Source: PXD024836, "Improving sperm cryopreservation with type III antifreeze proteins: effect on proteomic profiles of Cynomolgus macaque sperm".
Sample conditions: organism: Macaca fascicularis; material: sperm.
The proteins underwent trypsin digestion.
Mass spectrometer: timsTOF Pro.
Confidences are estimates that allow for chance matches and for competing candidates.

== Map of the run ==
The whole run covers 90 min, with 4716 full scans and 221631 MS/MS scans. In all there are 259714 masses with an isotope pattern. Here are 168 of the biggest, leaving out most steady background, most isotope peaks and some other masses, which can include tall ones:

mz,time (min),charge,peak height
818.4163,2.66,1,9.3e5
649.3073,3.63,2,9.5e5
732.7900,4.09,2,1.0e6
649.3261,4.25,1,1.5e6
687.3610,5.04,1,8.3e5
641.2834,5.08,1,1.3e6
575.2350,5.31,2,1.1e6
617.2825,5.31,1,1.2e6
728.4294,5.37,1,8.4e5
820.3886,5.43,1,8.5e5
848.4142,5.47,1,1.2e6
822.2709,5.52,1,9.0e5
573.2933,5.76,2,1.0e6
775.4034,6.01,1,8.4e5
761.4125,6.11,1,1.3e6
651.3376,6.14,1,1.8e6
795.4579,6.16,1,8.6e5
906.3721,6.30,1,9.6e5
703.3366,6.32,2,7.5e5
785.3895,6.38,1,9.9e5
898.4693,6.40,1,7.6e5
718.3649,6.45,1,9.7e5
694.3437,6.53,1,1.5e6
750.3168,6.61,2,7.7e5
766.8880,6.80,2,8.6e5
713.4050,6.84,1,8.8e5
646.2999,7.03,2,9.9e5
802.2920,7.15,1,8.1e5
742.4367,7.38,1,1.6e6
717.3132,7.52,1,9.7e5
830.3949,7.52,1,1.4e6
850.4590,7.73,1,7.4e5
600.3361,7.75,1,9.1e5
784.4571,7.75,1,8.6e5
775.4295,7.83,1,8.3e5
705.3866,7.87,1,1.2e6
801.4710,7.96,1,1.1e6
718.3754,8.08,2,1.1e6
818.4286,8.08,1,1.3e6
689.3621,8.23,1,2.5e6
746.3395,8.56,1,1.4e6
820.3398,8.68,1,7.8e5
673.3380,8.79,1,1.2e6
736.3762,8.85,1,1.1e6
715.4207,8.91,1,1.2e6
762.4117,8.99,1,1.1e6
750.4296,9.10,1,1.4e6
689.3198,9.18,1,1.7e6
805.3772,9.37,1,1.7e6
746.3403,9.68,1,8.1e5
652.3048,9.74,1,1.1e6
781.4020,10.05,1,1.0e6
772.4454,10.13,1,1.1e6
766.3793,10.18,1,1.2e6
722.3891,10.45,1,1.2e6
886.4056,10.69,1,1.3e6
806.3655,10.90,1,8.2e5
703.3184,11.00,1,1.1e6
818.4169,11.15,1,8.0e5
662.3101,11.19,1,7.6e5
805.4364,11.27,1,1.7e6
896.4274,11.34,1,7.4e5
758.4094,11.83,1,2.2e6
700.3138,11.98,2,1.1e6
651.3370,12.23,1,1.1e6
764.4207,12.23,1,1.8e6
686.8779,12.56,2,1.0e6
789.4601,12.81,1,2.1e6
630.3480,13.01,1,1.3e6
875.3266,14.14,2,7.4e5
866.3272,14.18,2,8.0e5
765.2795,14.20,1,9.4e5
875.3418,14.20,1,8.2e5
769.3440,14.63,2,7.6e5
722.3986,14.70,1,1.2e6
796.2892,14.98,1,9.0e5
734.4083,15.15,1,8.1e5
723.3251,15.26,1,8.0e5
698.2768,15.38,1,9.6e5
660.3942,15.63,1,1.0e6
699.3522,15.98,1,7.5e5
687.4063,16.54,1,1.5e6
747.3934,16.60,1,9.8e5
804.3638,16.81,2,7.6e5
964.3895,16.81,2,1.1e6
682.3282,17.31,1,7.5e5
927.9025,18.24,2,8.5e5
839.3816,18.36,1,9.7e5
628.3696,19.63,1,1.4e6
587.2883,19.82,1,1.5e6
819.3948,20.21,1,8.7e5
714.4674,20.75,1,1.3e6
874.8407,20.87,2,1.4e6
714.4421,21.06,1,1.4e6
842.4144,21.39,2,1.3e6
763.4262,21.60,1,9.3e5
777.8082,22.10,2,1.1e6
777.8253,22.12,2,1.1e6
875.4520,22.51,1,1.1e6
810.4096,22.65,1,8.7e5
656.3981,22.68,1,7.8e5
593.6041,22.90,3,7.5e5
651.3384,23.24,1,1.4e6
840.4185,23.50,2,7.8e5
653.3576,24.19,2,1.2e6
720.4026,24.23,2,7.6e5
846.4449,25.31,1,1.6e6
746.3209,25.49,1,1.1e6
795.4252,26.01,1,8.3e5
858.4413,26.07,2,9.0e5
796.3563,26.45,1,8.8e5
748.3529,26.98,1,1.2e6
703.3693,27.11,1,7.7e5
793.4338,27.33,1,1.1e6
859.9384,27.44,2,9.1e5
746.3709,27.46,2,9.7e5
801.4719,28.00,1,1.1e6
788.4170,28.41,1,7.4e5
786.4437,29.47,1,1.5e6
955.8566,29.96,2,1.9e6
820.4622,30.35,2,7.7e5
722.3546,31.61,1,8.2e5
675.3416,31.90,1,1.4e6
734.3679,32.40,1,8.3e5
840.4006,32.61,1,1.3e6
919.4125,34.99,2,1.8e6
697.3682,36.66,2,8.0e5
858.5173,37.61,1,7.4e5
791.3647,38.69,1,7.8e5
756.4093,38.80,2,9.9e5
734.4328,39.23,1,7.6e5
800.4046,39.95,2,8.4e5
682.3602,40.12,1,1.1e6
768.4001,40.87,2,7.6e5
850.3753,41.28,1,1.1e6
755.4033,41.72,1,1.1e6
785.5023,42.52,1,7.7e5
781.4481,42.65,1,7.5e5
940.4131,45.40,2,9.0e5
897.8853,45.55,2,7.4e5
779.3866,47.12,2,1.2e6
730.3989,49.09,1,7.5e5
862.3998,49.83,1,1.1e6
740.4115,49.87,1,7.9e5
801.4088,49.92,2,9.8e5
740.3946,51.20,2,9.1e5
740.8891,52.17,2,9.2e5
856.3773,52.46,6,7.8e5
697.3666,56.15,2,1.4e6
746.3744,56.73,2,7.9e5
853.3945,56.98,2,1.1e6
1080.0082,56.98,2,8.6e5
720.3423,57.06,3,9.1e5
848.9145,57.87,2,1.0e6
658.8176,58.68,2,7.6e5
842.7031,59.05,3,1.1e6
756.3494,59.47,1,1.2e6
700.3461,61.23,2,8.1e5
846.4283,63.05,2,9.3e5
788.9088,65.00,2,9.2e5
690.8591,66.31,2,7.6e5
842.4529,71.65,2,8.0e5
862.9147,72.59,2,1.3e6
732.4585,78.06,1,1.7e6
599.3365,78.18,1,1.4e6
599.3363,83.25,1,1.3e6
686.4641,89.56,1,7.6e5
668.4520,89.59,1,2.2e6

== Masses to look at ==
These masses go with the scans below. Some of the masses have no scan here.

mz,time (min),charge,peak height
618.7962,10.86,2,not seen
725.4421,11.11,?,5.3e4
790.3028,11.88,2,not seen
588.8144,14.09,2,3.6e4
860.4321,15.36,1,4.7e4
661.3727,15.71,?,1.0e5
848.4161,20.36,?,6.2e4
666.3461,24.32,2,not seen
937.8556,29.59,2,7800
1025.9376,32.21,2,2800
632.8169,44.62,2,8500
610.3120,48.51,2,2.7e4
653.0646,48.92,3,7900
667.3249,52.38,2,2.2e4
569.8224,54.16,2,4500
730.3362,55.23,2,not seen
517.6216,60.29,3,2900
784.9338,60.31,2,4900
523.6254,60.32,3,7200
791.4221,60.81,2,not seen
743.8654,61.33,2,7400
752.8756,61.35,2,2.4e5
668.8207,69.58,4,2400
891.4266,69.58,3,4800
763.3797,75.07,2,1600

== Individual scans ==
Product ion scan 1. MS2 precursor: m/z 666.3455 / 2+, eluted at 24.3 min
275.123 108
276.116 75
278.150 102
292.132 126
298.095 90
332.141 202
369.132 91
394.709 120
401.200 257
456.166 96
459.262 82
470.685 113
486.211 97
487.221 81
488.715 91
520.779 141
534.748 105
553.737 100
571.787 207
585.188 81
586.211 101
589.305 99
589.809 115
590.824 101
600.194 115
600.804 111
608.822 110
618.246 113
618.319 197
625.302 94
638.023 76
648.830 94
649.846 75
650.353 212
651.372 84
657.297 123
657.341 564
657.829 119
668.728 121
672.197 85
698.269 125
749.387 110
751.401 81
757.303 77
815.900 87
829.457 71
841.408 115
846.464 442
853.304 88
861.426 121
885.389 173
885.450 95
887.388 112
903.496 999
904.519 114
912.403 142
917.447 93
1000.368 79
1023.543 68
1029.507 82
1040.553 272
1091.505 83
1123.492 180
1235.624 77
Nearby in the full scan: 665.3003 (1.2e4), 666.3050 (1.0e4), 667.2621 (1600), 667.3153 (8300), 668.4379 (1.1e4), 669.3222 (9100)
Leading candidate: PGHHGPVYALQR 99%
Marked peaks:
275.123 108 <?>
276.116 75 <?>
278.150 102 <?>
292.132 126 <b3>
298.095 90 <?>
332.141 202 <GHH internal>
369.132 91 <?>
394.709 120 <?>
401.200 257 <?>
456.166 96 <?>
459.262 82 <?>
470.685 113 <?>
486.211 97 <b5>
487.221 81 <?>
488.715 91 <?>
520.779 141 <y9(2+)>
534.748 105 <?>
553.737 100 <?>
571.787 207 <?>
585.188 81 <?>
586.211 101 <?>
589.305 99 <y10(2+)>
589.809 115 <y10(2+) M+1>
590.824 101 <?>
600.194 115 <?>
600.804 111 <?>
608.822 110 <?>
618.246 113 <?>
618.319 197 <?>
625.302 94 <?>
638.023 76 <?>
648.830 94 <?>
649.846 75 <?>
650.353 212 <y5>
651.372 84 <?>
657.297 123 <?>
657.341 564 <precursor-H2O(2+)>
657.829 119 <precursor-NH3(2+)>
668.728 121 <?>
672.197 85 <?>
698.269 125 <?>
749.387 110 <?>
751.401 81 <?>
757.303 77 <?>
815.900 87 <?>
829.457 71 <y7-NH3>
841.408 115 <?>
846.464 442 <y7>
853.304 88 <?>
861.426 121 <?>
885.389 173 <?>
885.450 95 <?>
887.388 112 <?>
903.496 999 <y8>
904.519 114 <?>
912.403 142 <?>
917.447 93 <?>
1000.368 79 <?>
1023.543 68 <y9-NH3>
1029.507 82 <b10>
1040.553 272 <y9>
1091.505 83 <?>
1123.492 180 <?>
1235.624 77 <?>

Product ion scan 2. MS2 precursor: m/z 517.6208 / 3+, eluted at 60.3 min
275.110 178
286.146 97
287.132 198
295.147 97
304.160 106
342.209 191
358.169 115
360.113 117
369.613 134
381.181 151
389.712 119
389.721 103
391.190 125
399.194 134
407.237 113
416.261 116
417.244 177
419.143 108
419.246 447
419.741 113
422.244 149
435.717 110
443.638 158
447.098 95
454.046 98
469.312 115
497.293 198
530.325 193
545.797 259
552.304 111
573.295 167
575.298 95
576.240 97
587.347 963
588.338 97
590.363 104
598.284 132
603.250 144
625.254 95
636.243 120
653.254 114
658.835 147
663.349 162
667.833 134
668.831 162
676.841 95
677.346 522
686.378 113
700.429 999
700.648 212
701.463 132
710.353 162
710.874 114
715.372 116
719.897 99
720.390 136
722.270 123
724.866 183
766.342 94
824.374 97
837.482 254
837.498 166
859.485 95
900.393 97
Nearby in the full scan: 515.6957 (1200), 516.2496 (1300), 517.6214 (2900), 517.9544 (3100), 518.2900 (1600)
Leading candidate: LLSFD(-18.01)GVHLGIIER 80%; else LLS(-18.01)FDGVHLGIIER 10%
The peaks do not settle the modification site.
Marked peaks for the first candidate:
275.110 178 <?>
286.146 97 <y2-H2O>
287.132 198 <y2-NH3>
295.147 97 <?>
304.160 106 <y2>
342.209 191 <y6-NH3(2+)>
358.169 115 <?>
360.113 117 <?>
369.613 134 <?>
381.181 151 <?>
389.712 119 <?>
389.721 103 <?>
391.190 125 <?>
399.194 134 <?>
407.237 113 <GVHL internal>
416.261 116 <?>
417.244 177 <y3>
419.143 108 <?>
419.246 447 <y7(2+)>
419.741 113 <?>
422.244 149 <?>
435.717 110 <?>
443.638 158 <?>
447.098 95 <?>
454.046 98 <?>
469.312 115 <?>
497.293 198 <y9(2+)>
530.325 193 <y4>
545.797 259 <y10(2+)>
552.304 111 <?>
573.295 167 <?>
575.298 95 <?>
576.240 97 <?>
587.347 963 <y5>
588.338 97 <?>
590.363 104 <?>
598.284 132 <?>
603.250 144 <?>
625.254 95 <?>
636.243 120 <?>
653.254 114 <?>
658.835 147 <?>
663.349 162 <?>
667.833 134 <?>
668.831 162 <?>
676.841 95 <?>
677.346 522 <?>
686.378 113 <?>
700.429 999 <y6>
700.648 212 <?>
701.463 132 <?>
710.353 162 <?>
710.874 114 <y13-NH3(2+)>
715.372 116 <?>
719.897 99 <?>
720.390 136 <?>
722.270 123 <?>
724.866 183 <?>
766.342 94 <?>
824.374 97 <?>
837.482 254 <?>
837.498 166 <y7>
859.485 95 <?>
900.393 97 <?>

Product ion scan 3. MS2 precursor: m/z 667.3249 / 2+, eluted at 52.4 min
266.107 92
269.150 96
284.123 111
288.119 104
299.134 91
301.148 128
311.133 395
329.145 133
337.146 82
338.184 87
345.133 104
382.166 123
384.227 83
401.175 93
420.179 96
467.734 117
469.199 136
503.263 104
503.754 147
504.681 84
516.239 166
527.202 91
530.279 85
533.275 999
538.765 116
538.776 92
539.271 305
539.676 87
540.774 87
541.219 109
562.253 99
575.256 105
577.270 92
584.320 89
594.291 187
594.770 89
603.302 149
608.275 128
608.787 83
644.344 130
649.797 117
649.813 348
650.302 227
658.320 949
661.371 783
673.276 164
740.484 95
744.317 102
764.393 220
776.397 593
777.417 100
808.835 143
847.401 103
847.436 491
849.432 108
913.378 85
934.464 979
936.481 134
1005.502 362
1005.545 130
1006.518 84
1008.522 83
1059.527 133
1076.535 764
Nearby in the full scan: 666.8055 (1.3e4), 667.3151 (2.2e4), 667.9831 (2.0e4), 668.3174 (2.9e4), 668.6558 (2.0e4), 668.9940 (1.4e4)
Leading candidate: EQAASADKPNFR 99%
Marked peaks:
266.107 92 <?>
269.150 96 <?>
284.123 111 <?>
288.119 104 <?>
299.134 91 <?>
301.148 128 <a3>
311.133 395 <b3-H2O>
329.145 133 <b3>
337.146 82 <?>
338.184 87 <?>
345.133 104 <?>
382.166 123 <b4-H2O>
384.227 83 <?>
401.175 93 <?>
420.179 96 <?>
467.734 117 <y8(2+)>
469.199 136 <b5-H2O>
503.263 104 <y9(2+)>
503.754 147 <?>
504.681 84 <?>
516.239 166 <?>
527.202 91 <?>
530.279 85 <?>
533.275 999 <y4>
538.765 116 <?>
538.776 92 <y10(2+)>
539.271 305 <?>
539.676 87 <?>
540.774 87 <?>
541.219 109 <b6-NH3>
562.253 99 <?>
575.256 105 <?>
577.270 92 <?>
584.320 89 <?>
594.291 187 <y11-NH3(2+)>
594.770 89 <?>
603.302 149 <?>
608.275 128 <?>
608.787 83 <?>
644.344 130 <y5-NH3>
649.797 117 <?>
649.813 348 <?>
650.302 227 <?>
658.320 949 <precursor-H2O(2+)>
661.371 783 <y5>
673.276 164 <b7>
740.484 95 <?>
744.317 102 <?>
764.393 220 <?>
776.397 593 <y6>
777.417 100 <?>
808.835 143 <?>
847.401 103 <?>
847.436 491 <y7>
849.432 108 <?>
913.378 85 <?>
934.464 979 <y8>
936.481 134 <?>
1005.502 362 <y9>
1005.545 130 <?>
1006.518 84 <?>
1008.522 83 <?>
1059.527 133 <y10-NH3>
1076.535 764 <y10>

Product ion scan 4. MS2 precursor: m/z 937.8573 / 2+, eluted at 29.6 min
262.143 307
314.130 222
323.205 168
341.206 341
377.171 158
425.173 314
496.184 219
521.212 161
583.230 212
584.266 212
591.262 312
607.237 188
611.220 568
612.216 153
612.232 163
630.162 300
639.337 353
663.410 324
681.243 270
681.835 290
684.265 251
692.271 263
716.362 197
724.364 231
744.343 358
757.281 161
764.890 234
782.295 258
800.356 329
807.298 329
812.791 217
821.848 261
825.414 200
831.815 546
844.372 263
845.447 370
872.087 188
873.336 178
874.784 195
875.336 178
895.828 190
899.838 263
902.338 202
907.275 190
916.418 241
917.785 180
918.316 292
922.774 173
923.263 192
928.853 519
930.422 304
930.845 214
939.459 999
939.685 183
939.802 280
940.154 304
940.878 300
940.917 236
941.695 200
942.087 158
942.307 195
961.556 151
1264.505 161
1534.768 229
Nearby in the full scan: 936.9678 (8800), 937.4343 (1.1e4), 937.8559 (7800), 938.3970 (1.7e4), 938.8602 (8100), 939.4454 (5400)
Leading candidate: PDTC(+57.02)HSGFTGMFC(+57.02)SDR 60%
Marked peaks:
262.143 307 <?>
314.130 222 <b3>
323.205 168 <?>
341.206 341 <?>
377.171 158 <y3>
425.173 314 <?>
496.184 219 <?>
521.212 161 <?>
583.230 212 <?>
584.266 212 <?>
591.262 312 <?>
607.237 188 <?>
611.220 568 <b5>
612.216 153 <?>
612.232 163 <?>
630.162 300 <?>
639.337 353 <?>
663.410 324 <?>
681.243 270 <?>
681.835 290 <?>
684.265 251 <y5>
692.271 263 <y12-H2O(2+)>
716.362 197 <?>
724.364 231 <?>
744.343 358 <?>
757.281 161 <?>
764.890 234 <?>
782.295 258 <?>
800.356 329 <?>
807.298 329 <?>
812.791 217 <?>
821.848 261 <?>
825.414 200 <?>
831.815 546 <y14(2+)>
844.372 263 <?>
845.447 370 <?>
872.087 188 <?>
873.336 178 <?>
874.784 195 <?>
875.336 178 <?>
895.828 190 <?>
899.838 263 <?>
902.338 202 <b8>
907.275 190 <?>
916.418 241 <?>
917.785 180 <?>
918.316 292 <?>
922.774 173 <?>
923.263 192 <?>
928.853 519 <precursor-H2O(2+)>
930.422 304 <?>
930.845 214 <?>
939.459 999 <?>
939.685 183 <?>
939.802 280 <?>
940.154 304 <?>
940.878 300 <?>
940.917 236 <?>
941.695 200 <?>
942.087 158 <?>
942.307 195 <?>
961.556 151 <?>
1264.505 161 <y11>
1534.768 229 <?>

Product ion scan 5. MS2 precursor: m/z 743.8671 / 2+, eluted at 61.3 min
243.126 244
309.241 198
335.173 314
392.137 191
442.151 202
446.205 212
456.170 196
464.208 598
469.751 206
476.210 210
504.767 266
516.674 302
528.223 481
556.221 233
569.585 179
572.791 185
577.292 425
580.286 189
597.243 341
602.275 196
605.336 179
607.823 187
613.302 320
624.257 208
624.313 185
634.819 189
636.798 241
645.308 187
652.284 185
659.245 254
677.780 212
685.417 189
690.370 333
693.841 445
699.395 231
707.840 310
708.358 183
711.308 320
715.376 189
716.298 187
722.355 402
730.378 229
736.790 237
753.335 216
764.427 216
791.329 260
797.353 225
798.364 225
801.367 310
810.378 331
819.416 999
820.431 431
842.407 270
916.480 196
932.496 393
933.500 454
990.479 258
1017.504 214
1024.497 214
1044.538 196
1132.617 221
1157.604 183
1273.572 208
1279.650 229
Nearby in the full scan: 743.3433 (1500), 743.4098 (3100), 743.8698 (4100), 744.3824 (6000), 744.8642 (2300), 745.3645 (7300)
Leading candidate: T(-18.01)LNDELEIIEGMK 45%; else TLND(-18.01)ELEIIEGMK 25%; else TLNDE(-18.01)LEIIEGMK 20%
The peaks do not settle the modification site.
Marked peaks for the first candidate:
243.126 244 <?>
309.241 198 <?>
335.173 314 <y3>
392.137 191 <?>
442.151 202 <?>
446.205 212 <y4-H2O>
456.170 196 <?>
464.208 598 <y4>
469.751 206 <?>
476.210 210 <?>
504.767 266 <?>
516.674 302 <?>
528.223 481 <?>
556.221 233 <?>
569.585 179 <?>
572.791 185 <?>
577.292 425 <y5>
580.286 189 <?>
597.243 341 <?>
602.275 196 <?>
605.336 179 <?>
607.823 187 <?>
613.302 320 <?>
624.257 208 <?>
624.313 185 <?>
634.819 189 <?>
636.798 241 <y11-H2O(2+)>
645.308 187 <?>
652.284 185 <?>
659.245 254 <?>
677.780 212 <?>
685.417 189 <?>
690.370 333 <y6>
693.841 445 <y12-NH3(2+)>
699.395 231 <?>
707.840 310 <?>
708.358 183 <?>
711.308 320 <?>
715.376 189 <?>
716.298 187 <?>
722.355 402 <?>
730.378 229 <?>
736.790 237 <?>
753.335 216 <?>
764.427 216 <?>
791.329 260 <?>
797.353 225 <b7>
798.364 225 <?>
801.367 310 <?>
810.378 331 <?>
819.416 999 <y7>
820.431 431 <?>
842.407 270 <?>
916.480 196 <?>
932.496 393 <y8>
933.500 454 <y8 M+1>
990.479 258 <?>
1017.504 214 <?>
1024.497 214 <?>
1044.538 196 <?>
1132.617 221 <?>
1157.604 183 <?>
1273.572 208 <y11-NH3>
1279.650 229 <?>

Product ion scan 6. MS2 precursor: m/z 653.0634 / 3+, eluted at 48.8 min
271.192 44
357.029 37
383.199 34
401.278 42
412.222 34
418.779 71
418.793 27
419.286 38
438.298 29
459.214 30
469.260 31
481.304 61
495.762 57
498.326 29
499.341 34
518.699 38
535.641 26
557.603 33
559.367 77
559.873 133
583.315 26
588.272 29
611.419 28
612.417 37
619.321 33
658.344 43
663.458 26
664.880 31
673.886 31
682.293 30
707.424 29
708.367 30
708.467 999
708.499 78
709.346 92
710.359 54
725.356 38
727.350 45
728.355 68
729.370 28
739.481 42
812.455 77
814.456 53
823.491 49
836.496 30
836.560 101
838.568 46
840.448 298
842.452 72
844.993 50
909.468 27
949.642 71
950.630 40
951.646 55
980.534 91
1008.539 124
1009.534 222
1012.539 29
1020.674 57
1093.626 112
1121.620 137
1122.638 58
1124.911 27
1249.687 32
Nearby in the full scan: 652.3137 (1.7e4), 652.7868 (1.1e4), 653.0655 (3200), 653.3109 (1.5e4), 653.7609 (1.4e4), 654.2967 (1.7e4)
Leading candidate: LRPESGSLPALKPLPLLR 90%
Marked peaks:
271.192 44 <?>
357.029 37 <?>
383.199 34 <RPE internal>
401.278 42 <y3>
412.222 34 <b8-NH3(2+)>
418.779 71 <y7(2+)>
418.793 27 <?>
419.286 38 <?>
438.298 29 <?>
459.214 30 <?>
469.260 31 <b9(2+)>
481.304 61 <y4-NH3>
495.762 57 <b10-H2O(2+)>
498.326 29 <y4>
499.341 34 <?>
518.699 38 <?>
535.641 26 <?>
557.603 33 <?>
559.367 77 <y10(2+)>
559.873 133 <?>
583.315 26 <b5>
588.272 29 <?>
611.419 28 <y5>
612.417 37 <?>
619.321 33 <?>
658.344 43 <?>
663.458 26 <?>
664.880 31 <b13-H2O(2+)>
673.886 31 <b13(2+)>
682.293 30 <?>
707.424 29 <?>
708.367 30 <?>
708.467 999 <y6>
708.499 78 <?>
709.346 92 <b7-H2O>
710.359 54 <?>
725.356 38 <?>
727.350 45 <?>
728.355 68 <?>
729.370 28 <?>
739.481 42 <?>
812.455 77 <a8>
814.456 53 <?>
823.491 49 <?>
836.496 30 <?>
836.560 101 <y7>
838.568 46 <?>
840.448 298 <b8>
842.452 72 <?>
844.993 50 <?>
909.468 27 <?>
949.642 71 <y8>
950.630 40 <?>
951.646 55 <?>
980.534 91 <?>
1008.539 124 <b10>
1009.534 222 <?>
1012.539 29 <?>
1020.674 57 <y9>
1093.626 112 <a11>
1121.620 137 <b11>
1122.638 58 <?>
1124.911 27 <?>
1249.687 32 <?>

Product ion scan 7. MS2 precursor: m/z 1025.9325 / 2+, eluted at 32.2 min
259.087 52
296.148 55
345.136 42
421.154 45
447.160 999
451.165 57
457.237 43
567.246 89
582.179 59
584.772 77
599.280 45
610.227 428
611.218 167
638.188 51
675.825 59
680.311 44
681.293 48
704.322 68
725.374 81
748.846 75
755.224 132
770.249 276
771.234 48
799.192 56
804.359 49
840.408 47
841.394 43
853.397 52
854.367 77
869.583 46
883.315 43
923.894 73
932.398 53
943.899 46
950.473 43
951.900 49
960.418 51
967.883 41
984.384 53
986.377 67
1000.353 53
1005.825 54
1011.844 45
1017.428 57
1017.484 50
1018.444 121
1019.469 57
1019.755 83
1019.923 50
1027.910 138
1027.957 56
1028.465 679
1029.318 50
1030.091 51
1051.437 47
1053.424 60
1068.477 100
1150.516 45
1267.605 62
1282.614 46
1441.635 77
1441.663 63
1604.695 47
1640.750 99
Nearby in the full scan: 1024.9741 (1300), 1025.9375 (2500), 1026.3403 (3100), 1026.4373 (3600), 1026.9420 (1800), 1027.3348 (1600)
Leading candidate: QNVHFVNNNTIC(+57.02)YPC(+57.02)GN 65%
Marked peaks:
259.087 52 <?>
296.148 55 <?>
345.136 42 <?>
421.154 45 <C(+57.02)YP internal>
447.160 999 <y4>
451.165 57 <?>
457.237 43 <?>
567.246 89 <?>
582.179 59 <?>
584.772 77 <b10(2+)>
599.280 45 <?>
610.227 428 <y5>
611.218 167 <?>
638.188 51 <?>
675.825 59 <?>
680.311 44 <?>
681.293 48 <?>
704.322 68 <?>
725.374 81 <b6>
748.846 75 <?>
755.224 132 <?>
770.249 276 <y6>
771.234 48 <?>
799.192 56 <?>
804.359 49 <?>
840.408 47 <?>
841.394 43 <?>
853.397 52 <?>
854.367 77 <?>
869.583 46 <?>
883.315 43 <?>
923.894 73 <?>
932.398 53 <?>
943.899 46 <?>
950.473 43 <?>
951.900 49 <?>
960.418 51 <?>
967.883 41 <?>
984.384 53 <y8>
986.377 67 <?>
1000.353 53 <?>
1005.825 54 <?>
1011.844 45 <?>
1017.428 57 <precursor-NH3(2+)>
1017.484 50 <?>
1018.444 121 <?>
1019.469 57 <?>
1019.755 83 <?>
1019.923 50 <?>
1027.910 138 <?>
1027.957 56 <?>
1028.465 679 <?>
1029.318 50 <?>
1030.091 51 <?>
1051.437 47 <?>
1053.424 60 <?>
1068.477 100 <?>
1150.516 45 <b10-H2O>
1267.605 62 <?>
1282.614 46 <?>
1441.635 77 <?>
1441.663 63 <b12>
1604.695 47 <b13>
1640.750 99 <?>

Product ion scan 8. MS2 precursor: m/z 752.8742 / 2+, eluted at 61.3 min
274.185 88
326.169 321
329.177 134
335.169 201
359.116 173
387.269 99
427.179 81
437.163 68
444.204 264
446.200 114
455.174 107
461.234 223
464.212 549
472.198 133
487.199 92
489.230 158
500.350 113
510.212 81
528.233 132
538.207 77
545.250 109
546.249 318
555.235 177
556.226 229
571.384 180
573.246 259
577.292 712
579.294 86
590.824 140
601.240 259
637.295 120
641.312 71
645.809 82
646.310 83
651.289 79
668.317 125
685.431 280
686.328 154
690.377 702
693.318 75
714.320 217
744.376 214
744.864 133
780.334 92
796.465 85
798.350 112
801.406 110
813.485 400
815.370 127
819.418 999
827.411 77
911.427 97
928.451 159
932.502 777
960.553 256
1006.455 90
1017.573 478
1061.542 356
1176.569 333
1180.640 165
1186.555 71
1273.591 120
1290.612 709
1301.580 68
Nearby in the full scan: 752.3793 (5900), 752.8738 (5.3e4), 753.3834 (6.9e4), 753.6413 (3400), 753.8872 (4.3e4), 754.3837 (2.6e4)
Leading candidate: TLNDELEIIEGMK 99%
Marked peaks:
274.185 88 <?>
326.169 321 <?>
329.177 134 <b3>
335.169 201 <y3>
359.116 173 <NDE internal>
387.269 99 <?>
427.179 81 <b4-NH3>
437.163 68 <?>
444.204 264 <b4>
446.200 114 <y4-H2O>
455.174 107 <?>
461.234 223 <?>
464.212 549 <y4>
472.198 133 <LNDE internal>
487.199 92 <DELE internal>
489.230 158 <?>
500.350 113 <?>
510.212 81 <?>
528.233 132 <?>
538.207 77 <?>
545.250 109 <a5>
546.249 318 <?>
555.235 177 <b5-H2O>
556.226 229 <?>
571.384 180 <?>
573.246 259 <b5>
577.292 712 <y5>
579.294 86 <?>
590.824 140 <?>
601.240 259 <?>
637.295 120 <y11-NH3(2+)>
641.312 71 <?>
645.809 82 <y11(2+)>
646.310 83 <y11(2+) M+1>
651.289 79 <?>
668.317 125 <b6-H2O>
685.431 280 <?>
686.328 154 <b6>
690.377 702 <y6>
693.318 75 <?>
714.320 217 <?>
744.376 214 <?>
744.864 133 <?>
780.334 92 <?>
796.465 85 <?>
798.350 112 <b7-NH3>
801.406 110 <y7-H2O>
813.485 400 <?>
815.370 127 <b7>
819.418 999 <y7>
827.411 77 <?>
911.427 97 <b8-NH3>
928.451 159 <b8>
932.502 777 <y8>
960.553 256 <?>
1006.455 90 <?>
1017.573 478 <?>
1061.542 356 <y9>
1176.569 333 <y10>
1180.640 165 <?>
1186.555 71 <?>
1273.591 120 <y11-NH3>
1290.612 709 <y11>
1301.580 68 <?>

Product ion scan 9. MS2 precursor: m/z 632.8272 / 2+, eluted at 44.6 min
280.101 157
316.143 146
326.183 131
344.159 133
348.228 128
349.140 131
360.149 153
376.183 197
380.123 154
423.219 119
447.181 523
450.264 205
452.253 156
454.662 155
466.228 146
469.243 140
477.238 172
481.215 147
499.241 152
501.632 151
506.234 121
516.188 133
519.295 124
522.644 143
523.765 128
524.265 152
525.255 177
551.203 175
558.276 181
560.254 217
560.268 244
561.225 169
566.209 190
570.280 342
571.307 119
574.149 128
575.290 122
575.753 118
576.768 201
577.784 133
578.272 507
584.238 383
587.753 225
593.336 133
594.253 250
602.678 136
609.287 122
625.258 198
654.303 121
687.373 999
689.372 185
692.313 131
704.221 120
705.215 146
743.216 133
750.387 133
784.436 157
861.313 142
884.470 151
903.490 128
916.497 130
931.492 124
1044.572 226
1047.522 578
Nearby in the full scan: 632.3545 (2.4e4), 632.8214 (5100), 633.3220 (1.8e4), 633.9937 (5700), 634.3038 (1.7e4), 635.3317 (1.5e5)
Leading candidate: YGQKPLPFDSL 99%
Marked peaks:
280.101 157 <?>
316.143 146 <y3-H2O>
326.183 131 <?>
344.159 133 <?>
348.228 128 <?>
349.140 131 <b3>
360.149 153 <PFD internal>
376.183 197 <?>
380.123 154 <?>
423.219 119 <?>
447.181 523 <PFDS internal>
450.264 205 <?>
452.253 156 <?>
454.662 155 <?>
466.228 146 <?>
469.243 140 <?>
477.238 172 <b4>
481.215 147 <y4>
499.241 152 <?>
501.632 151 <?>
506.234 121 <?>
516.188 133 <?>
519.295 124 <?>
522.644 143 <?>
523.765 128 <b9(2+)>
524.265 152 <b9(2+) M+1>
525.255 177 <?>
551.203 175 <?>
558.276 181 <b10-H2O(2+)>
560.254 217 <?>
560.268 244 <y5-H2O>
561.225 169 <?>
566.209 190 <?>
570.280 342 <?>
571.307 119 <?>
574.149 128 <?>
575.290 122 <?>
575.753 118 <?>
576.768 201 <?>
577.784 133 <?>
578.272 507 <y5>
584.238 383 <?>
587.753 225 <?>
593.336 133 <?>
594.253 250 <?>
602.678 136 <?>
609.287 122 <?>
625.258 198 <?>
654.303 121 <?>
687.373 999 <b6>
689.372 185 <?>
692.313 131 <?>
704.221 120 <?>
705.215 146 <?>
743.216 133 <?>
750.387 133 <?>
784.436 157 <b7>
861.313 142 <?>
884.470 151 <?>
903.490 128 <?>
916.497 130 <y8>
931.492 124 <b8>
1044.572 226 <y9>
1047.522 578 <?>

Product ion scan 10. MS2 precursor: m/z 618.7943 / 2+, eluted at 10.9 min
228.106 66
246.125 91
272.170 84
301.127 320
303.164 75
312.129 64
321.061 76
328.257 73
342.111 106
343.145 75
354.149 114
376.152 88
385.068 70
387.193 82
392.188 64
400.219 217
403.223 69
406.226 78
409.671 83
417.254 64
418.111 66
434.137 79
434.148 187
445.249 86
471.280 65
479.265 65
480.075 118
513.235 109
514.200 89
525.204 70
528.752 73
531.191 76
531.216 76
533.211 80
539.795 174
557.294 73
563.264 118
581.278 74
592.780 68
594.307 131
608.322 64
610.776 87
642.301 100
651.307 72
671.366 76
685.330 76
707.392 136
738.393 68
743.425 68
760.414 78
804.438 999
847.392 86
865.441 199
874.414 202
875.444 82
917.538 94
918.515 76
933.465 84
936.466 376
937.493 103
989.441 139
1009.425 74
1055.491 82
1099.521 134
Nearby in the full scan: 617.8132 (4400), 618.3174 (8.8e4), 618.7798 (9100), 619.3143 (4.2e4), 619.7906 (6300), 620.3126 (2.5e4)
Leading candidate: HYASYEPTIR 70%
Marked peaks:
228.106 66 <?>
246.125 91 <?>
272.170 84 <?>
301.127 320 <b2>
303.164 75 <?>
312.129 64 <?>
321.061 76 <?>
328.257 73 <?>
342.111 106 <?>
343.145 75 <?>
354.149 114 <b3-H2O>
376.152 88 <b6(2+)>
385.068 70 <?>
387.193 82 <?>
392.188 64 <?>
400.219 217 <?>
403.223 69 <?>
406.226 78 <?>
409.671 83 <?>
417.254 64 <?>
418.111 66 <?>
434.137 79 <?>
434.148 187 <?>
445.249 86 <?>
471.280 65 <?>
479.265 65 <?>
480.075 118 <?>
513.235 109 <?>
514.200 89 <?>
525.204 70 <?>
528.752 73 <?>
531.191 76 <?>
531.216 76 <?>
533.211 80 <?>
539.795 174 <?>
557.294 73 <?>
563.264 118 <?>
581.278 74 <?>
592.780 68 <?>
594.307 131 <?>
608.322 64 <?>
610.776 87 <?>
642.301 100 <?>
651.307 72 <?>
671.366 76 <?>
685.330 76 <?>
707.392 136 <?>
738.393 68 <?>
743.425 68 <?>
760.414 78 <?>
804.438 999 <?>
847.392 86 <?>
865.441 199 <y7>
874.414 202 <?>
875.444 82 <?>
917.538 94 <?>
918.515 76 <?>
933.465 84 <?>
936.466 376 <y8>
937.493 103 <?>
989.441 139 <?>
1009.425 74 <?>
1055.491 82 <?>
1099.521 134 <y9>

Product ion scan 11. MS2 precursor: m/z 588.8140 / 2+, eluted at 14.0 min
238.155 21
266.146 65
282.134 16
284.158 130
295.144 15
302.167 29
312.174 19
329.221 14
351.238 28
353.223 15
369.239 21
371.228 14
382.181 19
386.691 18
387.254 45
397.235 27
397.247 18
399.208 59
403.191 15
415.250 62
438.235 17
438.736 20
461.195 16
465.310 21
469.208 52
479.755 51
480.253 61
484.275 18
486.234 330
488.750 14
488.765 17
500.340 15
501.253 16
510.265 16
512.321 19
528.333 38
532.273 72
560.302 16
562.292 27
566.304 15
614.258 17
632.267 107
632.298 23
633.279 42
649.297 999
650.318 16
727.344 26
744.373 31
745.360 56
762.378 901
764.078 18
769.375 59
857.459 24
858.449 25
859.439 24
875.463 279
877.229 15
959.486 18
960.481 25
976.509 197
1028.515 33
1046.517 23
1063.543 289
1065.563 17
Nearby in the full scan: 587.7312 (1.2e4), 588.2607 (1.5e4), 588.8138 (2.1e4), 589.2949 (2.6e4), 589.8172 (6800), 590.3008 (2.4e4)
Leading candidate: ISTLLYSSHR 99%
Marked peaks:
238.155 21 <?>
266.146 65 <?>
282.134 16 <?>
284.158 130 <b3-H2O>
295.144 15 <y2-NH3>
302.167 29 <b3>
312.174 19 <y2>
329.221 14 <?>
351.238 28 <?>
353.223 15 <?>
369.239 21 <?>
371.228 14 <?>
382.181 19 <y3-NH3>
386.691 18 <?>
387.254 45 <a4>
397.235 27 <?>
397.247 18 <?>
399.208 59 <y3>
403.191 15 <?>
415.250 62 <b4>
438.235 17 <y7(2+)>
438.736 20 <?>
461.195 16 <?>
465.310 21 <?>
469.208 52 <y4-NH3>
479.755 51 <y8-H2O(2+)>
480.253 61 <y8-H2O(2+) M+1>
484.275 18 <?>
486.234 330 <y4>
488.750 14 <?>
488.765 17 <?>
500.340 15 <a5>
501.253 16 <?>
510.265 16 <?>
512.321 19 <?>
528.333 38 <b5>
532.273 72 <y9(2+)>
560.302 16 <?>
562.292 27 <?>
566.304 15 <?>
614.258 17 <?>
632.267 107 <y5-NH3>
632.298 23 <?>
633.279 42 <?>
649.297 999 <y5>
650.318 16 <?>
727.344 26 <?>
744.373 31 <y6-H2O>
745.360 56 <y6-NH3>
762.378 901 <y6>
764.078 18 <?>
769.375 59 <?>
857.459 24 <y7-H2O>
858.449 25 <?>
859.439 24 <?>
875.463 279 <y7>
877.229 15 <?>
959.486 18 <y8-NH3>
960.481 25 <?>
976.509 197 <y8>
1028.515 33 <?>
1046.517 23 <y9-NH3>
1063.543 289 <y9>
1065.563 17 <?>

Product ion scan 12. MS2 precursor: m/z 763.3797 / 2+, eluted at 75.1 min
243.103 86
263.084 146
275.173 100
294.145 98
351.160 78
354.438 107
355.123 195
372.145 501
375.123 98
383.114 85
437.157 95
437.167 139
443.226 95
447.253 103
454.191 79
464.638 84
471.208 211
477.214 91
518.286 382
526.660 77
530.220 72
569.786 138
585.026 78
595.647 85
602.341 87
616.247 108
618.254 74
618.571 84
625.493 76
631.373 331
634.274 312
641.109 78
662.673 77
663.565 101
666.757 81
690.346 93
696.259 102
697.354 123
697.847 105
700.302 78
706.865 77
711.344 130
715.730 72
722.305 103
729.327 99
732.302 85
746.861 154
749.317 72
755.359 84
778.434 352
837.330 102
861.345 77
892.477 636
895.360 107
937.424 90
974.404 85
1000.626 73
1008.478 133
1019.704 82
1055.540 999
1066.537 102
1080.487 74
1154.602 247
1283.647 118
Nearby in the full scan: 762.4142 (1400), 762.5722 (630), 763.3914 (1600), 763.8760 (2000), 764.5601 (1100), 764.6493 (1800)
Leading candidate: NQEVYNFLATAGAK 99%
Marked peaks:
243.103 86 <b2>
263.084 146 <?>
275.173 100 <y3>
294.145 98 <?>
351.160 78 <?>
354.438 107 <?>
355.123 195 <b3-NH3>
372.145 501 <b3>
375.123 98 <?>
383.114 85 <?>
437.157 95 <?>
437.167 139 <?>
443.226 95 <?>
447.253 103 <y5>
454.191 79 <b4-NH3>
464.638 84 <?>
471.208 211 <b4>
477.214 91 <?>
518.286 382 <y6>
526.660 77 <?>
530.220 72 <?>
569.786 138 <?>
585.026 78 <?>
595.647 85 <?>
602.341 87 <?>
616.247 108 <?>
618.254 74 <?>
618.571 84 <?>
625.493 76 <?>
631.373 331 <y7>
634.274 312 <b5>
641.109 78 <?>
662.673 77 <?>
663.565 101 <?>
666.757 81 <?>
690.346 93 <?>
696.259 102 <?>
697.354 123 <y13-H2O(2+)>
697.847 105 <y13-NH3(2+)>
700.302 78 <?>
706.865 77 <?>
711.344 130 <?>
715.730 72 <?>
722.305 103 <?>
729.327 99 <?>
732.302 85 <?>
746.861 154 <?>
749.317 72 <?>
755.359 84 <?>
778.434 352 <y8>
837.330 102 <?>
861.345 77 <?>
892.477 636 <y9>
895.360 107 <?>
937.424 90 <?>
974.404 85 <?>
1000.626 73 <?>
1008.478 133 <b8>
1019.704 82 <?>
1055.540 999 <y10>
1066.537 102 <?>
1080.487 74 <?>
1154.602 247 <y11>
1283.647 118 <y12>

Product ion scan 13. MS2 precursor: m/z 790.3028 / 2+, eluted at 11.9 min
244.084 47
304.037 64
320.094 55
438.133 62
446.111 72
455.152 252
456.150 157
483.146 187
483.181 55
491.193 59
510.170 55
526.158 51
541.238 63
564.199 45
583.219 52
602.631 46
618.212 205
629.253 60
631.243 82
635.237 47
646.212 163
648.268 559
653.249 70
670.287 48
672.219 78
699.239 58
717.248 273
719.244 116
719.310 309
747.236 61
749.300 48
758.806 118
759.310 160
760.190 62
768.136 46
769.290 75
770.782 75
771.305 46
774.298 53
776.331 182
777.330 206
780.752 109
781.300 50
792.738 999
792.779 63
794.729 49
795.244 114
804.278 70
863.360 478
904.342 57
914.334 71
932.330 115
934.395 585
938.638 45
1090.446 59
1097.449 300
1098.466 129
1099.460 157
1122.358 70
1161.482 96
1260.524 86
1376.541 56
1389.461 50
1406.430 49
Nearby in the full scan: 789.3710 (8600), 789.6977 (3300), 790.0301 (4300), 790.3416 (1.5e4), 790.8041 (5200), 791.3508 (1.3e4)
Leading candidate: GM(+15.99)DYYASGAPC(+57.02)TDR 99%
Marked peaks:
244.084 47 <?>
304.037 64 <?>
320.094 55 <b3>
438.133 62 <?>
446.111 72 <?>
455.152 252 <a4>
456.150 157 <?>
483.146 187 <b4>
483.181 55 <?>
491.193 59 <?>
510.170 55 <?>
526.158 51 <?>
541.238 63 <?>
564.199 45 <?>
583.219 52 <?>
602.631 46 <?>
618.212 205 <a5>
629.253 60 <?>
631.243 82 <y5-NH3>
635.237 47 <?>
646.212 163 <b5>
648.268 559 <y5>
653.249 70 <b6-CH4SO>
670.287 48 <?>
672.219 78 <?>
699.239 58 <b6-H2O>
717.248 273 <b6>
719.244 116 <?>
719.310 309 <y6>
747.236 61 <?>
749.300 48 <?>
758.806 118 <?>
759.310 160 <y7-NH3>
760.190 62 <?>
768.136 46 <?>
769.290 75 <?>
770.782 75 <?>
771.305 46 <?>
774.298 53 <?>
776.331 182 <y7>
777.330 206 <?>
780.752 109 <?>
781.300 50 <precursor-H2O(2+)>
792.738 999 <?>
792.779 63 <?>
794.729 49 <?>
795.244 114 <?>
804.278 70 <b7>
863.360 478 <y8>
904.342 57 <a9>
914.334 71 <b9-H2O>
932.330 115 <b9>
934.395 585 <y9>
938.638 45 <?>
1090.446 59 <?>
1097.449 300 <y10>
1098.466 129 <?>
1099.460 157 <?>
1122.358 70 <?>
1161.482 96 <?>
1260.524 86 <y11>
1376.541 56 <?>
1389.461 50 <?>
1406.430 49 <?>

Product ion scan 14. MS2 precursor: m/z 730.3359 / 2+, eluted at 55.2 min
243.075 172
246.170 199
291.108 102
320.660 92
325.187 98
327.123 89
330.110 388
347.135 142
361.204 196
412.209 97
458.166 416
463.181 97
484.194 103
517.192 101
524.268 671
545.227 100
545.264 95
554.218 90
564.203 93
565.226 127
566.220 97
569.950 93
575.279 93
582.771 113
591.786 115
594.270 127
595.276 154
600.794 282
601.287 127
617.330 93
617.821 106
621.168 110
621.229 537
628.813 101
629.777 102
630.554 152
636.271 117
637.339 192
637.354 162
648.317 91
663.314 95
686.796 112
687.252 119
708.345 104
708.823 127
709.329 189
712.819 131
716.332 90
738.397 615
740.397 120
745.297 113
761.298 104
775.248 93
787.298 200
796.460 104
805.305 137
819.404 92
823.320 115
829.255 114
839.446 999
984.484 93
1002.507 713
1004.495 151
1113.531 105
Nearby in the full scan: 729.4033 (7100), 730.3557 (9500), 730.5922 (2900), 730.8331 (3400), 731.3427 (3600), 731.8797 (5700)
Leading candidate: C(+39.99)VSQYTTIYDVK 75%
Marked peaks:
243.075 172 <b2>
246.170 199 <?>
291.108 102 <?>
320.660 92 <?>
325.187 98 <?>
327.123 89 <?>
330.110 388 <b3>
347.135 142 <?>
361.204 196 <y3>
412.209 97 <?>
458.166 416 <b4>
463.181 97 <?>
484.194 103 <?>
517.192 101 <?>
524.268 671 <y4>
545.227 100 <?>
545.264 95 <?>
554.218 90 <?>
564.203 93 <?>
565.226 127 <?>
566.220 97 <?>
569.950 93 <?>
575.279 93 <?>
582.771 113 <?>
591.786 115 <?>
594.270 127 <?>
595.276 154 <?>
600.794 282 <y10-NH3(2+)>
601.287 127 <?>
617.330 93 <?>
617.821 106 <?>
621.168 110 <?>
621.229 537 <b5>
628.813 101 <?>
629.777 102 <?>
630.554 152 <?>
636.271 117 <?>
637.339 192 <?>
637.354 162 <y5>
648.317 91 <?>
663.314 95 <?>
686.796 112 <?>
687.252 119 <?>
708.345 104 <?>
708.823 127 <?>
709.329 189 <?>
712.819 131 <?>
716.332 90 <?>
738.397 615 <y6>
740.397 120 <?>
745.297 113 <?>
761.298 104 <?>
775.248 93 <?>
787.298 200 <?>
796.460 104 <?>
805.305 137 <b7-H2O>
819.404 92 <?>
823.320 115 <b7>
829.255 114 <?>
839.446 999 <y7>
984.484 93 <?>
1002.507 713 <y8>
1004.495 151 <?>
1113.531 105 <y9-NH3>

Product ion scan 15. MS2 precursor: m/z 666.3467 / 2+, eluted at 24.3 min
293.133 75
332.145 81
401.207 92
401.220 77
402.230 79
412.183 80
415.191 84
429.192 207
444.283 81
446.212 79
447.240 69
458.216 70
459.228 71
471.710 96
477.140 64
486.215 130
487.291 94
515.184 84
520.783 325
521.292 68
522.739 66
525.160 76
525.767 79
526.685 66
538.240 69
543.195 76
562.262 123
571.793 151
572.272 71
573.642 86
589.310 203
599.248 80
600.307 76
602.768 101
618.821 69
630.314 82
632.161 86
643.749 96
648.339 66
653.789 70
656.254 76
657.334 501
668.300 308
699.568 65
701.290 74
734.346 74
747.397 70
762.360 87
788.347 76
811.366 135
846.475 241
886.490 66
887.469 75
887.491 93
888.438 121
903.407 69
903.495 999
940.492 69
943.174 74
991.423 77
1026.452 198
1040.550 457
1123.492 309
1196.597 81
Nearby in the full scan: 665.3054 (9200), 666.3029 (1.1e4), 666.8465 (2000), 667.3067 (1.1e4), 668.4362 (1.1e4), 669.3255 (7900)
The same precursor as scan 1 and at about the same time. The peaks in common include scan 1's b5, y7, y8, y9, y9(2+) and y10(2+).
Leading candidate: PGHHGPVYALQR 85%
Marked peaks:
293.133 75 <?>
332.145 81 <GHH internal>
401.207 92 <?>
401.220 77 <?>
402.230 79 <?>
412.183 80 <?>
415.191 84 <?>
429.192 207 <b4>
444.283 81 <?>
446.212 79 <?>
447.240 69 <?>
458.216 70 <?>
459.228 71 <?>
471.710 96 <?>
477.140 64 <?>
486.215 130 <b5>
487.291 94 <y4>
515.184 84 <?>
520.783 325 <y9(2+)>
521.292 68 <?>
522.739 66 <?>
525.160 76 <?>
525.767 79 <?>
526.685 66 <?>
538.240 69 <?>
543.195 76 <?>
562.262 123 <?>
571.793 151 <?>
572.272 71 <?>
573.642 86 <?>
589.310 203 <y10(2+)>
599.248 80 <?>
600.307 76 <?>
602.768 101 <?>
618.821 69 <?>
630.314 82 <?>
632.161 86 <?>
643.749 96 <?>
648.339 66 <?>
653.789 70 <?>
656.254 76 <?>
657.334 501 <precursor-H2O(2+)>
668.300 308 <?>
699.568 65 <?>
701.290 74 <?>
734.346 74 <?>
747.397 70 <?>
762.360 87 <?>
788.347 76 <?>
811.366 135 <?>
846.475 241 <y7>
886.490 66 <?>
887.469 75 <?>
887.491 93 <?>
888.438 121 <?>
903.407 69 <?>
903.495 999 <y8>
940.492 69 <?>
943.174 74 <?>
991.423 77 <?>
1026.452 198 <?>
1040.550 457 <y9>
1123.492 309 <?>
1196.597 81 <?>

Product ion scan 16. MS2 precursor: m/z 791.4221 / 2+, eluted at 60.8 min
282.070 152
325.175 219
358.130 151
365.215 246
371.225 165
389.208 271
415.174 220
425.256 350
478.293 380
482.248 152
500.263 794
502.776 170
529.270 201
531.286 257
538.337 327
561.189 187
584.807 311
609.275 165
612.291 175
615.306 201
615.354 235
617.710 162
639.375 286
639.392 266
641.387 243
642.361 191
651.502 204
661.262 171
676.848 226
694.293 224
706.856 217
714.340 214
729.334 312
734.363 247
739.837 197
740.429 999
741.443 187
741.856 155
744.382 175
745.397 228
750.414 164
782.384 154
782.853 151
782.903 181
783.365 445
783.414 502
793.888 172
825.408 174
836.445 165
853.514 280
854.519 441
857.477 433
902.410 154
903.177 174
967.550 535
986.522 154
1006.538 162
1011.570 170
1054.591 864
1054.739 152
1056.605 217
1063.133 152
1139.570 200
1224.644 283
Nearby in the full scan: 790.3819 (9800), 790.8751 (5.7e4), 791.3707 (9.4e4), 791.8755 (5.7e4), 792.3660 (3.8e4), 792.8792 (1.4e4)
Leading candidate: GLEDLSNLTTLHLR 99%
Marked peaks:
282.070 152 <?>
325.175 219 <?>
358.130 151 <?>
365.215 246 <?>
371.225 165 <?>
389.208 271 <?>
415.174 220 <b4>
425.256 350 <y3>
478.293 380 <?>
482.248 152 <?>
500.263 794 <?>
502.776 170 <?>
529.270 201 <?>
531.286 257 <?>
538.337 327 <y4>
561.189 187 <?>
584.807 311 <?>
609.275 165 <?>
612.291 175 <?>
615.306 201 <b6>
615.354 235 <?>
617.710 162 <?>
639.375 286 <?>
639.392 266 <y5>
641.387 243 <?>
642.361 191 <?>
651.502 204 <?>
661.262 171 <?>
676.848 226 <?>
694.293 224 <?>
706.856 217 <?>
714.340 214 <?>
729.334 312 <b7>
734.363 247 <?>
739.837 197 <?>
740.429 999 <y6>
741.443 187 <?>
741.856 155 <?>
744.382 175 <?>
745.397 228 <?>
750.414 164 <?>
782.384 154 <?>
782.853 151 <?>
782.903 181 <precursor-NH3(2+)>
783.365 445 <?>
783.414 502 <?>
793.888 172 <?>
825.408 174 <b8-NH3>
836.445 165 <?>
853.514 280 <y7>
854.519 441 <?>
857.477 433 <?>
902.410 154 <?>
903.177 174 <?>
967.550 535 <y8>
986.522 154 <?>
1006.538 162 <?>
1011.570 170 <?>
1054.591 864 <y9>
1054.739 152 <?>
1056.605 217 <?>
1063.133 152 <?>
1139.570 200 <b11-H2O>
1224.644 283 <?>

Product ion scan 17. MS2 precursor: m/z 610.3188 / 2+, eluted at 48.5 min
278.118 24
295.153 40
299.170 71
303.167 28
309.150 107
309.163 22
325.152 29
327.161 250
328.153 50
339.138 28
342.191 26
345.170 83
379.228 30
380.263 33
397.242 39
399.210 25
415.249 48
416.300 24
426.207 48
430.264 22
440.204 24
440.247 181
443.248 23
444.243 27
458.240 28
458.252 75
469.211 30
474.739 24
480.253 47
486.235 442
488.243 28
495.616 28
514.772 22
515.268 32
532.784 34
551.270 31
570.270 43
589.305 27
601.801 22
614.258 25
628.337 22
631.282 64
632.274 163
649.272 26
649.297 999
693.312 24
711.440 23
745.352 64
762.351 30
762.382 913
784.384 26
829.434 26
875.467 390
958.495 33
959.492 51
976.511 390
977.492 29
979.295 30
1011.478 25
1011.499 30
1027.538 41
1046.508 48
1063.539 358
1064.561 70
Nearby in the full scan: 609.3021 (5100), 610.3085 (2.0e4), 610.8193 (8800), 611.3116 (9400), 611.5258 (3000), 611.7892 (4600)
Compared with scan 11, this peptide measures about 43.01 Da heavier. Recurring here: that scan's y3, y4, y5, y6, y7, y8 and y9. Shifted by that mass: scan 11's b3 to 345.170, b4 to 458.252.
Leading candidate: (+43.01)-ISTLLYSSHR 85%
Marked peaks:
278.118 24 <?>
295.153 40 <y2-NH3>
299.170 71 <?>
303.167 28 <?>
309.150 107 <?>
309.163 22 <?>
325.152 29 <y5(2+)>
327.161 250 <b3-H2O>
328.153 50 <?>
339.138 28 <?>
342.191 26 <?>
345.170 83 <b3>
379.228 30 <?>
380.263 33 <?>
397.242 39 <?>
399.210 25 <y3>
415.249 48 <STLL internal>
416.300 24 <?>
426.207 48 <?>
430.264 22 <a4>
440.204 24 <?>
440.247 181 <b4-H2O>
443.248 23 <?>
444.243 27 <?>
458.240 28 <?>
458.252 75 <b4>
469.211 30 <y4-NH3>
474.739 24 <?>
480.253 47 <y8-NH3(2+)>
486.235 442 <y4>
488.243 28 <?>
495.616 28 <?>
514.772 22 <?>
515.268 32 <?>
532.784 34 <?>
551.270 31 <?>
570.270 43 <?>
589.305 27 <?>
601.801 22 <precursor-NH3(2+)>
614.258 25 <?>
628.337 22 <?>
631.282 64 <y5-H2O>
632.274 163 <y5-NH3>
649.272 26 <?>
649.297 999 <y5>
693.312 24 <?>
711.440 23 <?>
745.352 64 <y6-NH3>
762.351 30 <?>
762.382 913 <y6>
784.384 26 <?>
829.434 26 <?>
875.467 390 <y7>
958.495 33 <y8-H2O>
959.492 51 <y8-NH3>
976.511 390 <y8>
977.492 29 <?>
979.295 30 <?>
1011.478 25 <?>
1011.499 30 <?>
1027.538 41 <?>
1046.508 48 <y9-NH3>
1063.539 358 <y9>
1064.561 70 <?>

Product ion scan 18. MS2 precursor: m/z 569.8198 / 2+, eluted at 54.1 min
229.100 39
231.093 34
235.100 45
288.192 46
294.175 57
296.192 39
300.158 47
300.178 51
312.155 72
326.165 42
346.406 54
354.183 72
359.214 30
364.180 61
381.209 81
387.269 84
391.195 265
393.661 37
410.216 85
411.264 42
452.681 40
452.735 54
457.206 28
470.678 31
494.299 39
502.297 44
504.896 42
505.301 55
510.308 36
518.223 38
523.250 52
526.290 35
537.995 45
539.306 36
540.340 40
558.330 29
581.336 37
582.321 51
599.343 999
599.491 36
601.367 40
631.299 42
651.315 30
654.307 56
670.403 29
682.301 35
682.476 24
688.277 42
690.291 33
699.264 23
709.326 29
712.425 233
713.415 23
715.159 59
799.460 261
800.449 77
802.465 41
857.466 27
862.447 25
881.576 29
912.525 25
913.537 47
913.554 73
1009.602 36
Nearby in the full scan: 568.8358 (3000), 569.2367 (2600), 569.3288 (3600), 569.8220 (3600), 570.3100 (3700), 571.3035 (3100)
Leading candidate: EPLSLPDVLR 99%
Marked peaks:
229.100 39 <?>
231.093 34 <?>
235.100 45 <?>
288.192 46 <?>
294.175 57 <?>
296.192 39 <?>
300.158 47 <?>
300.178 51 <y5(2+)>
312.155 72 <PDV internal>
326.165 42 <LPD internal>
346.406 54 <?>
354.183 72 <?>
359.214 30 <?>
364.180 61 <?>
381.209 81 <?>
387.269 84 <y3>
391.195 265 <?>
393.661 37 <?>
410.216 85 <?>
411.264 42 <?>
452.681 40 <?>
452.735 54 <?>
457.206 28 <?>
470.678 31 <?>
494.299 39 <?>
502.297 44 <y4>
504.896 42 <?>
505.301 55 <y9(2+)>
510.308 36 <?>
518.223 38 <?>
523.250 52 <?>
526.290 35 <?>
537.995 45 <?>
539.306 36 <?>
540.340 40 <?>
558.330 29 <?>
581.336 37 <y5-H2O>
582.321 51 <y5-NH3>
599.343 999 <y5>
599.491 36 <?>
601.367 40 <?>
631.299 42 <?>
651.315 30 <?>
654.307 56 <?>
670.403 29 <?>
682.301 35 <?>
682.476 24 <?>
688.277 42 <?>
690.291 33 <?>
699.264 23 <?>
709.326 29 <?>
712.425 233 <y6>
713.415 23 <?>
715.159 59 <?>
799.460 261 <y7>
800.449 77 <?>
802.465 41 <?>
857.466 27 <?>
862.447 25 <?>
881.576 29 <?>
912.525 25 <?>
913.537 47 <?>
913.554 73 <?>
1009.602 36 <y9>

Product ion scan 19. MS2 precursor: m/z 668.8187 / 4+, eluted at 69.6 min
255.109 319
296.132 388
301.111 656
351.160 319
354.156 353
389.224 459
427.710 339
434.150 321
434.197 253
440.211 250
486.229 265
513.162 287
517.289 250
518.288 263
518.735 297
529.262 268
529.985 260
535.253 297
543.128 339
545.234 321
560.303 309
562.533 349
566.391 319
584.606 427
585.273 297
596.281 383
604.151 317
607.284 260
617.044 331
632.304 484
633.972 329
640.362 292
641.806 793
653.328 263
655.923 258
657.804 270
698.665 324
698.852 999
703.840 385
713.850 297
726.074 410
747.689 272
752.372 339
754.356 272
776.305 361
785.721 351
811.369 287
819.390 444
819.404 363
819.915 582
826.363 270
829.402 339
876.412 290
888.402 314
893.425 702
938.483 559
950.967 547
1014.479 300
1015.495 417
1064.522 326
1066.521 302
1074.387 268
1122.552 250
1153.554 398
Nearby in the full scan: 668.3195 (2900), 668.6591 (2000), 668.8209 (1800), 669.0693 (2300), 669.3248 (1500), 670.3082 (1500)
Leading candidate: DGQLMTELFNQLESQHHFQIEK 90%
Marked peaks:
255.109 319 <?>
296.132 388 <?>
301.111 656 <b3>
351.160 319 <?>
354.156 353 <?>
389.224 459 <?>
427.710 339 <?>
434.150 321 <?>
434.197 253 <?>
440.211 250 <?>
486.229 265 <?>
513.162 287 <?>
517.289 250 <y4>
518.288 263 <?>
518.735 297 <?>
529.262 268 <?>
529.985 260 <?>
535.253 297 <?>
543.128 339 <?>
545.234 321 <b5>
560.303 309 <?>
562.533 349 <?>
566.391 319 <?>
584.606 427 <?>
585.273 297 <?>
596.281 383 <?>
604.151 317 <?>
607.284 260 <?>
617.044 331 <?>
632.304 484 <?>
633.972 329 <?>
640.362 292 <?>
641.806 793 <y10(2+)>
653.328 263 <?>
655.923 258 <?>
657.804 270 <?>
698.665 324 <?>
698.852 999 <?>
703.840 385 <?>
713.850 297 <?>
726.074 410 <?>
747.689 272 <?>
752.372 339 <?>
754.356 272 <?>
776.305 361 <?>
785.721 351 <?>
811.369 287 <?>
819.390 444 <?>
819.404 363 <y13(2+)>
819.915 582 <?>
826.363 270 <?>
829.402 339 <?>
876.412 290 <?>
888.402 314 <b8>
893.425 702 <?>
938.483 559 <y7>
950.967 547 <?>
1014.479 300 <?>
1015.495 417 <?>
1064.522 326 <y17(2+)>
1066.521 302 <y8>
1074.387 268 <?>
1122.552 250 <?>
1153.554 398 <y9>

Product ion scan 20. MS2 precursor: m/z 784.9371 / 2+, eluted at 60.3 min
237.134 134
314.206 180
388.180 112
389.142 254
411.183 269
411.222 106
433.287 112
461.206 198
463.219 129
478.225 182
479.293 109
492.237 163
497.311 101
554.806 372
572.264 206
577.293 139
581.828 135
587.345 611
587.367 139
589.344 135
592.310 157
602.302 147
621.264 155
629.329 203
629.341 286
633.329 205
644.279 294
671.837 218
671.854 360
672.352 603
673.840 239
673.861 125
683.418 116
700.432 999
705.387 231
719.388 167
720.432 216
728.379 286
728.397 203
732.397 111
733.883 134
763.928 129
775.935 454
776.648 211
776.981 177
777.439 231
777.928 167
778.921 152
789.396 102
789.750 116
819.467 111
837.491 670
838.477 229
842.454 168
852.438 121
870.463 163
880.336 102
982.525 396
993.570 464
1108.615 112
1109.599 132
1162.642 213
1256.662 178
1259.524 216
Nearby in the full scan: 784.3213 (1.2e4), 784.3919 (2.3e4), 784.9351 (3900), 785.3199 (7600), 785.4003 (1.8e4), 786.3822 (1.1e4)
Leading candidate: LLSFDGVHLGIIER 99%
Marked peaks:
237.134 134 <?>
314.206 180 <b3>
388.180 112 <?>
389.142 254 <?>
411.183 269 <?>
411.222 106 <?>
433.287 112 <?>
461.206 198 <?>
463.219 129 <LSFD internal>
478.225 182 <?>
479.293 109 <?>
492.237 163 <?>
497.311 101 <?>
554.806 372 <y10(2+)>
572.264 206 <?>
577.293 139 <?>
581.828 135 <?>
587.345 611 <y5>
587.367 139 <?>
589.344 135 <?>
592.310 157 <?>
602.302 147 <?>
621.264 155 <?>
629.329 203 <?>
629.341 286 <?>
633.329 205 <b6>
644.279 294 <?>
671.837 218 <?>
671.854 360 <y12(2+)>
672.352 603 <?>
673.840 239 <?>
673.861 125 <?>
683.418 116 <y6-NH3>
700.432 999 <y6>
705.387 231 <?>
719.388 167 <y13-H2O(2+)>
720.432 216 <?>
728.379 286 <?>
728.397 203 <y13(2+)>
732.397 111 <b7>
733.883 134 <?>
763.928 129 <?>
775.935 454 <precursor-H2O(2+)>
776.648 211 <?>
776.981 177 <?>
777.439 231 <?>
777.928 167 <?>
778.921 152 <?>
789.396 102 <?>
789.750 116 <?>
819.467 111 <y7-H2O>
837.491 670 <y7>
838.477 229 <?>
842.454 168 <?>
852.438 121 <?>
870.463 163 <?>
880.336 102 <?>
982.525 396 <b9>
993.570 464 <y9>
1108.615 112 <y10>
1109.599 132 <?>
1162.642 213 <?>
1256.662 178 <?>
1259.524 216 <?>

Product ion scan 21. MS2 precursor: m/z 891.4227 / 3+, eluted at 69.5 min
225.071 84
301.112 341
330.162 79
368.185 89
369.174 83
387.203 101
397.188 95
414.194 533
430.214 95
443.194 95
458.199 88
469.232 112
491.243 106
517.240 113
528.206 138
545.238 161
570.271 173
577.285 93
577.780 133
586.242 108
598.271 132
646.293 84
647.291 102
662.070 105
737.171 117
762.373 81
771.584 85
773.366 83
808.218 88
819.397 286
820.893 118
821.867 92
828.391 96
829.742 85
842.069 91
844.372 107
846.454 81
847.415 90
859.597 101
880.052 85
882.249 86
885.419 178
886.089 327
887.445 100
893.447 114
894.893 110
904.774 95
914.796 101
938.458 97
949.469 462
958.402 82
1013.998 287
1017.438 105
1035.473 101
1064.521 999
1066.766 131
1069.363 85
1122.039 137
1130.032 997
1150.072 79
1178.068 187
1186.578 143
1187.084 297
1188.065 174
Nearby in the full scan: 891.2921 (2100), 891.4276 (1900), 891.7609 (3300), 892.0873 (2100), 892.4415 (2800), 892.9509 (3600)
Same neutral mass as scan 19, in a different charge state and at about the same time. Recurring here: scan 19's b3, b5, y13(2+) and y17(2+).
Leading candidate: DGQLMTELFNQLESQHHFQIEK 90%
Marked peaks:
225.071 84 <?>
301.112 341 <b3>
330.162 79 <LES internal>
368.185 89 <?>
369.174 83 <?>
387.203 101 <?>
397.188 95 <?>
414.194 533 <b4>
430.214 95 <?>
443.194 95 <?>
458.199 88 <?>
469.232 112 <?>
491.243 106 <TELF internal>
517.240 113 <a5>
528.206 138 <b5-NH3>
545.238 161 <b5>
570.271 173 <?>
577.285 93 <y9(2+)>
577.780 133 <?>
586.242 108 <?>
598.271 132 <?>
646.293 84 <b6>
647.291 102 <?>
662.070 105 <?>
737.171 117 <?>
762.373 81 <y12(2+)>
771.584 85 <?>
773.366 83 <?>
808.218 88 <?>
819.397 286 <y13(2+)>
820.893 118 <?>
821.867 92 <?>
828.391 96 <?>
829.742 85 <?>
842.069 91 <?>
844.372 107 <?>
846.454 81 <?>
847.415 90 <?>
859.597 101 <?>
880.052 85 <?>
882.249 86 <?>
885.419 178 <precursor-H2O(3+)>
886.089 327 <?>
887.445 100 <?>
893.447 114 <?>
894.893 110 <?>
904.774 95 <?>
914.796 101 <?>
938.458 97 <y7>
949.469 462 <y15(2+)>
958.402 82 <?>
1013.998 287 <y16(2+)>
1017.438 105 <?>
1035.473 101 <b9>
1064.521 999 <y17(2+)>
1066.766 131 <?>
1069.363 85 <?>
1122.039 137 <?>
1130.032 997 <y18(2+)>
1150.072 79 <?>
1178.068 187 <y19-NH3(2+)>
1186.578 143 <y19(2+)>
1187.084 297 <y19(2+) M+1>
1188.065 174 <?>

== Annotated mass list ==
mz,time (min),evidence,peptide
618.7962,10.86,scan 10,HYASYEPTIR (uncertain)
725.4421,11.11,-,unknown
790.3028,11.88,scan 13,GM(+15.99)DYYASGAPC(+57.02)TDR
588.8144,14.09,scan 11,ISTLLYSSHR
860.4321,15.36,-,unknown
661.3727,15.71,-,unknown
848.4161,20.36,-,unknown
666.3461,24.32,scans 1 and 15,PGHHGPVYALQR
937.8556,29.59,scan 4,PDTC(+57.02)HSGFTGMFC(+57.02)SDR (uncertain)
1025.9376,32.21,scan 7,QNVHFVNNNTIC(+57.02)YPC(+57.02)GN (uncertain)
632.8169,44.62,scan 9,YGQKPLPFDSL
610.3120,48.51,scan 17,(+43.01)-ISTLLYSSHR
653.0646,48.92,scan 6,LRPESGSLPALKPLPLLR
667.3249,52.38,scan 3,EQAASADKPNFR
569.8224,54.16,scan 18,EPLSLPDVLR
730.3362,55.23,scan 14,C(+39.99)VSQYTTIYDVK (uncertain)
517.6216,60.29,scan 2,LLSFD(-18.01)GVHLGIIER (site uncertain)
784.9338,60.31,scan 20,LLSFDGVHLGIIER
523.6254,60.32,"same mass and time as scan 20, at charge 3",LLSFDGVHLGIIER
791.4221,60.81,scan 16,GLEDLSNLTTLHLR
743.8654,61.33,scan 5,T(-18.01)LNDELEIIEGMK (site uncertain)
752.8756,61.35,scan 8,TLNDELEIIEGMK
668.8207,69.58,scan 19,DGQLMTELFNQLESQHHFQIEK
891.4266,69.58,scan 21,DGQLMTELFNQLESQHHFQIEK
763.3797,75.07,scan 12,NQEVYNFLATAGAK